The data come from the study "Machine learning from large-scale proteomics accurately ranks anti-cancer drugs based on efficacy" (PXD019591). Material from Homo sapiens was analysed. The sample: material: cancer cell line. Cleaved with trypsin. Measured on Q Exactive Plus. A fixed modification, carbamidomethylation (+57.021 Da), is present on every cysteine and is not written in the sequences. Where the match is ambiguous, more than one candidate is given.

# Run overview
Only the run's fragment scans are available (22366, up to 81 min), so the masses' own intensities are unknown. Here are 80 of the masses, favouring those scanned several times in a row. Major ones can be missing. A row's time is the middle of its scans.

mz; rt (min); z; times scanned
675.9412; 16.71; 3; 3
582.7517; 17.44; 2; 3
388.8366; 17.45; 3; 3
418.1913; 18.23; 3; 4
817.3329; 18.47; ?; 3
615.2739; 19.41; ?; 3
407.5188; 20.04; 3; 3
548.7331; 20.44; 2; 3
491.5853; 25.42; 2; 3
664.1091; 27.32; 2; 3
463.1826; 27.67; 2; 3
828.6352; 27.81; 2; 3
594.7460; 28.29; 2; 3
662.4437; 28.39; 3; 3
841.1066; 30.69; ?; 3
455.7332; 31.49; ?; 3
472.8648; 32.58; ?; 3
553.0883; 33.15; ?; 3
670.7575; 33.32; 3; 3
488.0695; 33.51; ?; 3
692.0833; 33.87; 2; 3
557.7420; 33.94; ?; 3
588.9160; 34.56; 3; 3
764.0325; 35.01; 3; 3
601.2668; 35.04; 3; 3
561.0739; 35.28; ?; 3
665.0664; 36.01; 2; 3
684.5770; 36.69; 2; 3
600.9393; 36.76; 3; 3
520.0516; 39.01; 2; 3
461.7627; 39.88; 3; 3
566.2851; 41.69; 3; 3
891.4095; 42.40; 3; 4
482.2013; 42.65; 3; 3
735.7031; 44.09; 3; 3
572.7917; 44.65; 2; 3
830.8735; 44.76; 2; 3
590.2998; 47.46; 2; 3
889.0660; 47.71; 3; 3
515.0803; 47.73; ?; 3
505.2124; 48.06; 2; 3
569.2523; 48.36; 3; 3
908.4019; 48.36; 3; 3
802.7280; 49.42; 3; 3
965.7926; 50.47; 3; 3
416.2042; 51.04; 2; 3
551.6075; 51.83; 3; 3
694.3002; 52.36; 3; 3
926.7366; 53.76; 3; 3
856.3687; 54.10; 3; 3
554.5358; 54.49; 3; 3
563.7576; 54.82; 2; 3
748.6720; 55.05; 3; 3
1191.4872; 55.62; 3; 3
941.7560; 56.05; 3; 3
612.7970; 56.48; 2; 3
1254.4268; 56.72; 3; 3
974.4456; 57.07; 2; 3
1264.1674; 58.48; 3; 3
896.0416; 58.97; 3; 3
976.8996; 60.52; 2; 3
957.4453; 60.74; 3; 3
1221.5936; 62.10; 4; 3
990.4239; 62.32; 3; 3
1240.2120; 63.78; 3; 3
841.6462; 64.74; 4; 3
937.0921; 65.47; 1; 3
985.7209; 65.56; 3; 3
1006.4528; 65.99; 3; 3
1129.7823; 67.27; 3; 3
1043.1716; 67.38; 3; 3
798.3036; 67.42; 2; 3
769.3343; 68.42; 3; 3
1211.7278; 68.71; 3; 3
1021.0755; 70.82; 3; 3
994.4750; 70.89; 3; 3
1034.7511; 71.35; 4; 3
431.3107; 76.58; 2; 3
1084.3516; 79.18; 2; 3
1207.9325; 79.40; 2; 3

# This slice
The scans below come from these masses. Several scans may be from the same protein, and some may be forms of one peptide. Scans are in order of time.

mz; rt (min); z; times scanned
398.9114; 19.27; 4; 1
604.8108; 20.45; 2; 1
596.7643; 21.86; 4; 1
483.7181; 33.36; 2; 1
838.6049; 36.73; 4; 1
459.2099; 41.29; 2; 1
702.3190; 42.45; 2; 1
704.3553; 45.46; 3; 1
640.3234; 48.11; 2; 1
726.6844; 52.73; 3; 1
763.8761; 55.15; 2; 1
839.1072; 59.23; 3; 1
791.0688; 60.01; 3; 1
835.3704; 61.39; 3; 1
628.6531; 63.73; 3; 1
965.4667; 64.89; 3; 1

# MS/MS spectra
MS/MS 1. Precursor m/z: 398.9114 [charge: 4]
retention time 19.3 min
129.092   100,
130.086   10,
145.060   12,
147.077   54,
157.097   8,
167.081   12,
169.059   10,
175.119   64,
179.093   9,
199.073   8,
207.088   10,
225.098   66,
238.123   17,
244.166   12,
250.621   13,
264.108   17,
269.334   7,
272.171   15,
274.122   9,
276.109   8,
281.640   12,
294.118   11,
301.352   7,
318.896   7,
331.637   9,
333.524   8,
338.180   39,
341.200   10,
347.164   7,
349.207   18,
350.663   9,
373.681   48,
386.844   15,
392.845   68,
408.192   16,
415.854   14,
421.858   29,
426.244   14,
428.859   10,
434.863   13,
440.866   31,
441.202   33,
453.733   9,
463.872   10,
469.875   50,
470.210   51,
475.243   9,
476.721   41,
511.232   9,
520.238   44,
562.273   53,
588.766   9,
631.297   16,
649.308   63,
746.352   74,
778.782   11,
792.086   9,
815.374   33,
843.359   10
What it could be:
* SSGSHSHS(ph)PSSHYR, 0.99
Protein: Protein MTSS 1 (MTSS1, O43312)
Fragment ions:
m/z 145.060: int. SG
m/z 147.077: a2
m/z 175.119: y1
m/z 207.088: int. SH-H2O
m/z 225.098: int. SH
m/z 238.123: y3^2+
m/z 281.640: y4^2+
m/z 331.637: b7-H2O^2+
m/z 338.180: y2
m/z 373.681: y6^2+
m/z 408.192: y7-H3PO4^2+
m/z 475.243: y3
m/z 476.721: y8-H3PO4^2+
m/z 520.238: y9-H3PO4^2+
m/z 562.273: y4
m/z 588.766: y10-H3PO4^2+
m/z 631.297: y5-H2O
m/z 649.308: y5
m/z 746.352: y6
m/z 815.374: y7-H3PO4

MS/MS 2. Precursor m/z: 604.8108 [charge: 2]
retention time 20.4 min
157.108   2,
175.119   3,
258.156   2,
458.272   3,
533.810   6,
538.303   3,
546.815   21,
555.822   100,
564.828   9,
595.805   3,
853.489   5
What it could be:
* RTPS(ph)TKPSVR, 0.65
* RTPST(ph)KPSVR, 0.25
* other, 0.10
Localization is not certain.
Protein: Protein MTSS 1 (MTSS1, O43312)
Fragment ions, assuming the first:
m/z 157.108: y1-H2O
m/z 175.119: y1
m/z 258.156: b2
m/z 458.272: y4
m/z 555.822: prec-H3PO4^2+
m/z 595.805: prec-H2O^2+
m/z 853.489: y8-H3PO4

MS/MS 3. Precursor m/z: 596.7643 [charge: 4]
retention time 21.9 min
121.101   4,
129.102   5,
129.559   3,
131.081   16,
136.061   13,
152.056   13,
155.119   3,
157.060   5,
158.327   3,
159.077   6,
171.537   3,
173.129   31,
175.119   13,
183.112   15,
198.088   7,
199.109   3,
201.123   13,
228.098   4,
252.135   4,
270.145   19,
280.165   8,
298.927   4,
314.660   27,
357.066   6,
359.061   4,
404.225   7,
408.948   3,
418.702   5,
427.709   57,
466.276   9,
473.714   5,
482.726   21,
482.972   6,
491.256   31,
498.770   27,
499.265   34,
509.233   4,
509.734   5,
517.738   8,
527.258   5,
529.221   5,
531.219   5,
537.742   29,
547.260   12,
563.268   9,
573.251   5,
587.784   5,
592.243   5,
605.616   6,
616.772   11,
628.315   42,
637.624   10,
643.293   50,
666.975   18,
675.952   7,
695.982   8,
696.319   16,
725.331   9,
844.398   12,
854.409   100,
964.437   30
What it could be:
* LSSAGGGS(ph)PHREDAQPEHSASAR, 0.85
* other, 0.15
Protein: Transcription factor IIIB 90 kDa subunit (BRF1, Q92994)
Fragment ions:
m/z 131.081: int. SA-CO
m/z 159.077: int. SA
m/z 173.129: a2
m/z 175.119: y1
m/z 183.112: b2-H2O
m/z 201.123: b2
m/z 270.145: b3-H2O
m/z 314.660: y6^2+
m/z 404.225: y4
m/z 418.702: y8-H2O^2+
m/z 427.709: y8^2+
m/z 491.256: y5
m/z 527.258: y10^2+
m/z 563.268: y15^3+
m/z 628.315: y6
m/z 675.952: y19^3+
m/z 844.398: y15^2+
m/z 854.409: y8
m/z 964.437: y19-H3PO4^2+

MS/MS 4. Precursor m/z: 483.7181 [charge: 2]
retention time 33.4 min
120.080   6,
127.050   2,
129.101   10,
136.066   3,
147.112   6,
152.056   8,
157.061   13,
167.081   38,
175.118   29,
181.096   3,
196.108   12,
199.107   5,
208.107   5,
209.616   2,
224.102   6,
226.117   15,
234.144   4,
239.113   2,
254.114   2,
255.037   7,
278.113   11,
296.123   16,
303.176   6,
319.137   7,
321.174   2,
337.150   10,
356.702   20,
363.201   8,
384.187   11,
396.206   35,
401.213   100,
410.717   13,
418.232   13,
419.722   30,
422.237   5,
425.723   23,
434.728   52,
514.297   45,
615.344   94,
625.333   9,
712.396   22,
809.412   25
What it could be:
* SS(ph)PTLPER, 0.70
* S(ph)SPTLPER, 0.30
Localization is not certain.
Protein: Iroquois-class homeodomain protein IRX-1 (IRX1, P78414)
Fragment ions, assuming the first:
m/z 157.061: b2-H3PO4
m/z 175.118: y1
m/z 181.096: int. PT-H2O
m/z 199.107: int. PT
m/z 254.114: b3-H3PO4
m/z 255.037: b2
m/z 356.702: y6^2+
m/z 384.187: y3-NH3
m/z 401.213: y3
m/z 434.728: prec-H3PO4^2+
m/z 514.297: y4
m/z 615.344: y5
m/z 712.396: y6

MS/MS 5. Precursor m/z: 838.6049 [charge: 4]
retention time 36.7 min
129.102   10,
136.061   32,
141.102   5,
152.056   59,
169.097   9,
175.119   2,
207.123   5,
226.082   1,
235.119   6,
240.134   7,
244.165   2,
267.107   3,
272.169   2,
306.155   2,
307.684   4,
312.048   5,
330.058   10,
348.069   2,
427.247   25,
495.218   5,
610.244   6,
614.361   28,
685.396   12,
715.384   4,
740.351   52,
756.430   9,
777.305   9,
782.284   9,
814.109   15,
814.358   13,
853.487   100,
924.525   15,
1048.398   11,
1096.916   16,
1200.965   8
What it could be:
* IDEHDGDQS(ph)NEDDEDKAEAPHAPAAPSALAR, 0.90
Protein: Iroquois-class homeodomain protein IRX-1 (IRX1, P78414)
Fragment ions:
m/z 141.102: int. AP-CO
m/z 169.097: int. AP
m/z 175.119: y1
m/z 207.123: int. PH-CO
m/z 235.119: int. PH
m/z 240.134: int. APA
m/z 267.107: int. EH
m/z 306.155: int. APH
m/z 307.684: y6^2+
m/z 427.247: y9^2+
m/z 495.218: b4
m/z 610.244: b5
m/z 614.361: y6
m/z 685.396: y7
m/z 715.384: y15^2+
m/z 756.430: y8
m/z 814.109: prec-H3PO4^4+
m/z 814.358: prec-H3PO4^4+ isotope
m/z 853.487: y9
m/z 924.525: y10
m/z 1048.398: b19-H3PO4^2+
m/z 1096.916: b20-H3PO4^2+
m/z 1200.965: b22-H3PO4^2+

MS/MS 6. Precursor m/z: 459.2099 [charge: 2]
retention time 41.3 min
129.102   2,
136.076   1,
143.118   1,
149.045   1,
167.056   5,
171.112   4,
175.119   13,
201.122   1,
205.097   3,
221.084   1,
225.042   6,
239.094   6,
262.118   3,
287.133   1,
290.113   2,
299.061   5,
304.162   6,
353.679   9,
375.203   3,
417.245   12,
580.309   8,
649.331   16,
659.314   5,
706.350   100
What it could be:
* IGS(ph)YIER, 0.99
Protein: Mast/stem cell growth factor receptor Kit (KIT, P10721)
Fragment ions:
m/z 136.076: Imm-Y
m/z 143.118: a2
m/z 171.112: b2
m/z 175.119: y1
m/z 287.133: y2-NH3
m/z 304.162: y2
m/z 353.679: y6-H3PO4^2+
m/z 417.245: y3
m/z 580.309: y4
m/z 649.331: y5-H3PO4
m/z 706.350: y6-H3PO4

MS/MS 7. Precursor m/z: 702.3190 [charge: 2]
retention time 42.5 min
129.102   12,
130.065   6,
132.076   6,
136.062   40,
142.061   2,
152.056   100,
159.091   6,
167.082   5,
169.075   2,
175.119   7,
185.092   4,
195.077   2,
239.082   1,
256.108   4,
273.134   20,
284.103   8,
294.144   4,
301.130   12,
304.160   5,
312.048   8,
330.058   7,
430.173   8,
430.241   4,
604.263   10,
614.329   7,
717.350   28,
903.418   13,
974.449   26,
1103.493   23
What it could be:
* NWEAADLGNEER, 0.90
Protein: Small acidic protein (SMAP, O00193)
Fragment ions:
m/z 159.091: Imm-W
m/z 175.119: y1
m/z 273.134: a2
m/z 284.103: b2-NH3
m/z 301.130: b2
m/z 304.160: y2
m/z 430.173: b3
m/z 604.263: y5
m/z 717.350: y6
m/z 903.418: y8
m/z 974.449: y9
m/z 1103.493: y10

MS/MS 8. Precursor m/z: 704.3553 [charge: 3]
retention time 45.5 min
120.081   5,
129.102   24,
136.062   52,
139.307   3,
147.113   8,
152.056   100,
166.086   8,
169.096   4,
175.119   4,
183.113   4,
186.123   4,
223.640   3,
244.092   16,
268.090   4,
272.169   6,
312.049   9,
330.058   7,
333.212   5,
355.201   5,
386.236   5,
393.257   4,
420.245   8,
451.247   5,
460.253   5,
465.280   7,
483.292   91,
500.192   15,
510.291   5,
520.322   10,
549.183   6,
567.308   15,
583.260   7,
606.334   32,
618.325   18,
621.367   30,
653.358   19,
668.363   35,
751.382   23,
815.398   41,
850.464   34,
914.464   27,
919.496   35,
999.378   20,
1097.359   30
What it could be:
* LGLHVTPSNVDQVS(ph)TPPAAK, 0.50
* LGLHVTPSNVDQVST(ph)PPAAK, 0.40
Localization is not certain.
Protein: Bromodomain adjacent to zinc finger domain protein 1A (BAZ1A, Q9NRL2)
Fragment ions, assuming the first:
m/z 129.102: y1-H2O
m/z 147.113: y1
m/z 386.236: y4
m/z 451.247: b9-H2O^2+
m/z 460.253: b9^2+
m/z 483.292: y5
m/z 520.322: b5
m/z 621.367: b6
m/z 653.358: y7-H3PO4
m/z 919.496: b9

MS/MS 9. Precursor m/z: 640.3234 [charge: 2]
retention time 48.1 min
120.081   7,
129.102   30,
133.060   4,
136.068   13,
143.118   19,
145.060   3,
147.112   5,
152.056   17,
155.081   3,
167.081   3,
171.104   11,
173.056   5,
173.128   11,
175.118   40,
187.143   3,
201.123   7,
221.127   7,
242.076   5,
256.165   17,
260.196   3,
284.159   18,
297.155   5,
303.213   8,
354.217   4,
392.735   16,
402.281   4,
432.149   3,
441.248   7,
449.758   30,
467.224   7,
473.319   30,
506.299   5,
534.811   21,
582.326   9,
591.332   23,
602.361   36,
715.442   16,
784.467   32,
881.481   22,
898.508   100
What it could be:
* (ac)-AGLNS(ph)LEAVKR, 0.99
Protein: Tropomyosin alpha-4 chain (TPM4, P67936)
Fragment ions:
m/z 175.118: y1
m/z 256.165: a3
m/z 284.159: b3
m/z 303.213: y2
m/z 392.735: y7-H3PO4^2+
m/z 402.281: y3
m/z 449.758: y8-H3PO4^2+
m/z 467.224: b5-H3PO4
m/z 473.319: y4
m/z 506.299: y9-H3PO4^2+
m/z 534.811: y10-H3PO4^2+
m/z 591.332: prec-H3PO4^2+
m/z 602.361: y5
m/z 715.442: y6
m/z 784.467: y7-H3PO4
m/z 898.508: y8-H3PO4

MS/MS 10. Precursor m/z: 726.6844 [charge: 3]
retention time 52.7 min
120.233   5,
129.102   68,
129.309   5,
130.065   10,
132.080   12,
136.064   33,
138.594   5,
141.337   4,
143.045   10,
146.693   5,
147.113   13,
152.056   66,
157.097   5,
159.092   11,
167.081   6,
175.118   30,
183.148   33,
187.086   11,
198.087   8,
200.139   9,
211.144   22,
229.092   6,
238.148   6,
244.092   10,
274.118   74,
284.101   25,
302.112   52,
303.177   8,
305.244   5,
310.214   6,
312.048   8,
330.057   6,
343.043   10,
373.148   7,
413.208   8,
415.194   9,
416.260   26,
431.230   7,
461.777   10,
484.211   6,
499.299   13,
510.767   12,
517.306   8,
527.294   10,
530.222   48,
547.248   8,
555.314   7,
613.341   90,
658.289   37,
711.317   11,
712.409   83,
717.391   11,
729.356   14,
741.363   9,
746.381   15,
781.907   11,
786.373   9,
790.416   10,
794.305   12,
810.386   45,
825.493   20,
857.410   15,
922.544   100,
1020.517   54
What it could be:
* DWAKPGPYDQPLVNT(ph)LQR, 0.99
Protein: Protein MTSS 1 (MTSS1, O43312)
Fragment ions:
m/z 159.092: Imm-W
m/z 175.118: y1
m/z 183.148: int. PL-CO
m/z 200.139: int. AK
m/z 211.144: int. PL
m/z 244.092: int. DQ
m/z 274.118: a2
m/z 284.101: b2-H2O
m/z 302.112: b2
m/z 303.177: y2
m/z 310.214: int. PLV
m/z 373.148: b3
m/z 415.194: int. PGPY
m/z 416.260: y3
m/z 461.777: y8-H3PO4^2+
m/z 484.211: b4-NH3
m/z 499.299: y4-H3PO4
m/z 510.767: y8^2+
m/z 530.222: int. PGPYD
m/z 613.341: y5-H3PO4
m/z 711.317: y5
m/z 712.409: y6-H3PO4
m/z 790.416: y14-H3PO4^2+
m/z 810.386: y6
m/z 825.493: y7-H3PO4
m/z 922.544: y8-H3PO4
m/z 1020.517: y8

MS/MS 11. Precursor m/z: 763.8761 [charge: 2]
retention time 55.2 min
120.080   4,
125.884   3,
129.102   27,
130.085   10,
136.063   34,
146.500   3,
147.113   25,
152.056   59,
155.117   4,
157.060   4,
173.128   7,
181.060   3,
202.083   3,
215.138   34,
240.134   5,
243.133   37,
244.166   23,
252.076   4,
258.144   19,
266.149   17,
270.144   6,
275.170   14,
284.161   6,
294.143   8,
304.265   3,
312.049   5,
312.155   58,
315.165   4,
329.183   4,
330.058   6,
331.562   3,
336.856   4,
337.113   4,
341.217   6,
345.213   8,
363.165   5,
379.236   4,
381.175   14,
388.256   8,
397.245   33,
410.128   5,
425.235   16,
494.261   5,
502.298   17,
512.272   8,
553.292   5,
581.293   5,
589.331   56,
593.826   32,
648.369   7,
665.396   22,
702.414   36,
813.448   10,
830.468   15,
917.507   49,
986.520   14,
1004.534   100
What it could be:
* IES(ph)LSSQLSNLQK, 0.99
Protein: Lamin-B1 (LMNB1, P20700)
Fragment ions:
m/z 129.102: y1-H2O
m/z 130.085: y1-NH3
m/z 147.113: y1
m/z 202.083: int. SN
m/z 215.138: a2
m/z 243.133: b2
m/z 258.144: y2-NH3
m/z 275.170: y2
m/z 312.155: b3-H3PO4
m/z 315.165: int. LSN
m/z 329.183: int. SQL
m/z 388.256: y3
m/z 410.128: b3
m/z 425.235: b4-H3PO4
m/z 494.261: y9-NH3^2+
m/z 502.298: y4
m/z 512.272: b5-H3PO4
m/z 589.331: y5
m/z 593.826: y11-H3PO4^2+
m/z 702.414: y6
m/z 813.448: y7-NH3
m/z 830.468: y7
m/z 917.507: y8
m/z 986.520: y9-H2O
m/z 1004.534: y9

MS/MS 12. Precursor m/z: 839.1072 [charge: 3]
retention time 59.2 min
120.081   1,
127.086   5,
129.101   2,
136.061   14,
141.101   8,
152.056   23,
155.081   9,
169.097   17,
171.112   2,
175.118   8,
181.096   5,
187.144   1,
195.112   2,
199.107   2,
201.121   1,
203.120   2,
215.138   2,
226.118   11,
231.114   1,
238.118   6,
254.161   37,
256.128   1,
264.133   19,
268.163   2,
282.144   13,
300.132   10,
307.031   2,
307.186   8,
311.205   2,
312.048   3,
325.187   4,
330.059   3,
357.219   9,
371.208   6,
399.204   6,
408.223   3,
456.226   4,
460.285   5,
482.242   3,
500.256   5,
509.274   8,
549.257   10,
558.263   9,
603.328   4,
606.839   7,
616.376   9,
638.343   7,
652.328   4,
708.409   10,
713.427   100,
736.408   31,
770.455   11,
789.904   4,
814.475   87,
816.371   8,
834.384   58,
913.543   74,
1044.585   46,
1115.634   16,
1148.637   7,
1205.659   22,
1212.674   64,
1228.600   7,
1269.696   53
What it could be:
* RPAS(ph)TAGLPTTLGPAMVTPGVATIR, 0.65
* RPAST(ph)AGLPTTLGPAMVTPGVATIR, 0.30
Localization is not certain.
Protein: Protein MTSS 1 (MTSS1, O43312)
Fragment ions, assuming the first:
m/z 127.086: int. GP-CO
m/z 141.101: int. PA-CO
m/z 155.081: int. GP
m/z 169.097: int. PA
m/z 171.112: int. GL
m/z 175.118: y1
m/z 181.096: int. PT-H2O
m/z 187.144: int. TL-CO
m/z 199.107: int. PT
m/z 201.121: int. VT
m/z 203.120: int. MV-CO
m/z 215.138: int. TL
m/z 226.118: int. GPA
m/z 231.114: int. MV
m/z 238.118: int. TPG-H2O
m/z 254.161: b2
m/z 256.128: int. TPG
m/z 268.163: int. GLP
m/z 307.186: b3-H2O
m/z 325.187: int. PGVA
m/z 357.219: y7^2+
m/z 399.204: int. PAMV
m/z 460.285: y4
m/z 558.263: b11-H2O^2+
m/z 603.328: b13-H3PO4^2+
m/z 606.839: y12^2+
m/z 616.376: y6
m/z 652.328: b13^2+
m/z 713.427: y7
m/z 736.408: b8-H3PO4
m/z 814.475: y8
m/z 816.371: b8-H2O
m/z 834.384: b8
m/z 913.543: y9
m/z 1044.585: y10
m/z 1148.637: b12-H3PO4
m/z 1205.659: b13-H3PO4
m/z 1212.674: y12
m/z 1228.600: b12-H2O
m/z 1269.696: y13

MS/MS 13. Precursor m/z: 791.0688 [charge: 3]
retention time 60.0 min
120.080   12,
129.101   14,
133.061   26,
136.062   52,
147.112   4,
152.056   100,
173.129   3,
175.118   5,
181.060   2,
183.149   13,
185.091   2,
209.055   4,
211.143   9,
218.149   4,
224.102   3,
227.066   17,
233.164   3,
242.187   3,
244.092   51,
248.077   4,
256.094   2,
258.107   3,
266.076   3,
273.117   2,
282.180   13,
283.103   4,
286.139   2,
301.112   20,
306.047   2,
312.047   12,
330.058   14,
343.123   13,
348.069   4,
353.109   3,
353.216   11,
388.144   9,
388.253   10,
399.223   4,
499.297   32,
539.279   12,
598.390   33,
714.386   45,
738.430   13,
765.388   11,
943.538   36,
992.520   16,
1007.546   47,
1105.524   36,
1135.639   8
What it could be:
* DQGSPLAAADVLKPQDS(ph)PLGLAK, 0.90
Protein: Iroquois-class homeodomain protein IRX-1 (IRX1, P78414)
Fragment ions:
m/z 129.101: y1-H2O
m/z 147.112: y1
m/z 183.149: int. PL-CO
m/z 185.091: int. SP
m/z 211.143: int. PL
m/z 218.149: y2
m/z 227.066: b2-NH3
m/z 242.187: int. LK
m/z 244.092: b2
m/z 258.107: int. AAD
m/z 273.117: a3
m/z 282.180: int. PLA
m/z 283.103: b3-H2O
m/z 286.139: int. ADV
m/z 301.112: b3
m/z 353.216: int. PLAA
m/z 388.144: b4
m/z 388.253: y4
m/z 399.223: int. ADVL
m/z 539.279: int. PLAAAD
m/z 598.390: y6
m/z 714.386: y13-H2O^2+
m/z 765.388: y7
m/z 943.538: y19-H3PO4^2+
m/z 992.520: y19^2+
m/z 1007.546: y10-H3PO4
m/z 1105.524: y10
m/z 1135.639: y11-H3PO4

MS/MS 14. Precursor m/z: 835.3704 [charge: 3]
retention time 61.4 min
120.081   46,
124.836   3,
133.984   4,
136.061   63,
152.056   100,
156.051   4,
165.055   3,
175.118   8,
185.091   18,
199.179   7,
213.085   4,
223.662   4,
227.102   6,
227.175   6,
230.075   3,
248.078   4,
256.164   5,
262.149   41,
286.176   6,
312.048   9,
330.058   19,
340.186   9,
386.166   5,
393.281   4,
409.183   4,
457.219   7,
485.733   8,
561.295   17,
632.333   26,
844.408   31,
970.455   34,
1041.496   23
What it could be:
* ILEYNNENDFLAGS(ph)PDAAIDSR, 0.90
Protein: RNA-binding protein MEX3A (MEX3A, A1L020)
Fragment ions:
m/z 120.081: Imm-F
m/z 175.118: y1
m/z 185.091: int. PD-CO
m/z 199.179: a2
m/z 213.085: int. PD
m/z 227.175: b2
m/z 230.075: int. ND
m/z 256.164: int. AAI
m/z 262.149: y2
m/z 457.219: y9-H3PO4^2+
m/z 485.733: y10-H3PO4^2+
m/z 561.295: y5
m/z 632.333: y6
m/z 844.408: y8
m/z 970.455: y10-H3PO4
m/z 1041.496: y11-H3PO4

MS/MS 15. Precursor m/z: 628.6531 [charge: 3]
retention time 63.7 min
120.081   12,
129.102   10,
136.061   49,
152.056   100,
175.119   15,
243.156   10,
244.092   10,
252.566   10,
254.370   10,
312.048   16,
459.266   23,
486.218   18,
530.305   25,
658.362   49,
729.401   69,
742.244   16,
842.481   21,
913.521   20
What it could be:
* NEEDAAELVALAQAVNAR, 0.90
Protein: Ubiquitin-like modifier-activating enzyme 1 (UBA1, P22314)
Fragment ions:
m/z 175.119: y1
m/z 244.092: b2
m/z 459.266: y4
m/z 530.305: y5
m/z 658.362: y6
m/z 729.401: y7
m/z 742.244: b7-NH3
m/z 842.481: y8
m/z 913.521: y9

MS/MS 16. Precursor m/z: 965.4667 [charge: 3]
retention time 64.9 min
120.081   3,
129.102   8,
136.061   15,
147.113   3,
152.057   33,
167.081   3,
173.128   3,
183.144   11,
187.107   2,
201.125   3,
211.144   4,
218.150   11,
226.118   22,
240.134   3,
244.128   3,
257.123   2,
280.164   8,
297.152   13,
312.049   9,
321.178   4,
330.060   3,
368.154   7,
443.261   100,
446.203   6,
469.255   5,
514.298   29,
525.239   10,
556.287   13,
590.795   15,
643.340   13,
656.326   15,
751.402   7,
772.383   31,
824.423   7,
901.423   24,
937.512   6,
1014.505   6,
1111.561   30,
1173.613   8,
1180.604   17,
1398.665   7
What it could be:
* LSAQGQAISVVGSLSSMS(ph)PLEEEAPQAK, 0.80
* LSAQGQAISVVGSLSS(ph)MSPLEEEAPQAK, 0.05
* other, 0.15
Localization is not certain.
Protein: Symplekin (SYMPK, Q92797)
Fragment ions, assuming the first:
m/z 129.102: y1-H2O
m/z 147.113: y1
m/z 173.128: a2
m/z 187.107: int. SV
m/z 201.125: b2
m/z 211.144: int. PL
m/z 218.150: y2
m/z 226.118: int. PQ
m/z 244.128: int. VGS
m/z 257.123: int. AQG
m/z 443.261: y4
m/z 514.298: y5
m/z 556.287: y10^2+
m/z 590.795: y11-H3PO4^2+
m/z 643.340: y6
m/z 751.402: b8-H2O
m/z 772.383: y7
m/z 901.423: y8
m/z 937.512: b10-H2O
m/z 1014.505: y9
m/z 1111.561: y10
m/z 1398.665: y13-H3PO4

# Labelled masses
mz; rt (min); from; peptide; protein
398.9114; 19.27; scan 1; SSGSHSHS(ph)PSSHYR; MTSS1
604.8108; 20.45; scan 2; RTPS(ph)TKPSVR (site uncertain); MTSS1
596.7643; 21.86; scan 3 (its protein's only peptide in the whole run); LSSAGGGS(ph)PHREDAQPEHSASAR; BRF1 (rests on one peptide)
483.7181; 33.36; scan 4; SS(ph)PTLPER (site uncertain); IRX1
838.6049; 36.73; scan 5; IDEHDGDQS(ph)NEDDEDKAEAPHAPAAPSALAR; IRX1
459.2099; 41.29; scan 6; IGS(ph)YIER; KIT
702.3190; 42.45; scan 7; NWEAADLGNEER; SMAP
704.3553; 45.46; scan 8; LGLHVTPSNVDQVS(ph)TPPAAK (site uncertain); BAZ1A
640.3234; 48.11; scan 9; (ac)-AGLNS(ph)LEAVKR; TPM4
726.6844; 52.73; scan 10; DWAKPGPYDQPLVNT(ph)LQR; MTSS1
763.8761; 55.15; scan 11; IES(ph)LSSQLSNLQK; LMNB1
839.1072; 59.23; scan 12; RPAS(ph)TAGLPTTLGPAMVTPGVATIR (site uncertain); MTSS1
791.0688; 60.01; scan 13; DQGSPLAAADVLKPQDS(ph)PLGLAK; IRX1
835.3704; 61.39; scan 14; ILEYNNENDFLAGS(ph)PDAAIDSR; MEX3A
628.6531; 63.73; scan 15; NEEDAAELVALAQAVNAR; UBA1
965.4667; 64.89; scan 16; LSAQGQAISVVGSLSSMS(ph)PLEEEAPQAK (site uncertain); SYMPK

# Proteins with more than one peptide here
- Scans 1, 2, 10 and 12: 4 peptides of Protein MTSS 1 (MTSS1, O43312). These scans cover residues 287-300, 411-428 and 566-600 of its 755 residues.
- Scans 4, 5 and 13: 3 peptides of Iroquois-class homeodomain protein IRX-1 (IRX1, P78414). These scans cover residues 233-286 and 432-439 of its 480 residues.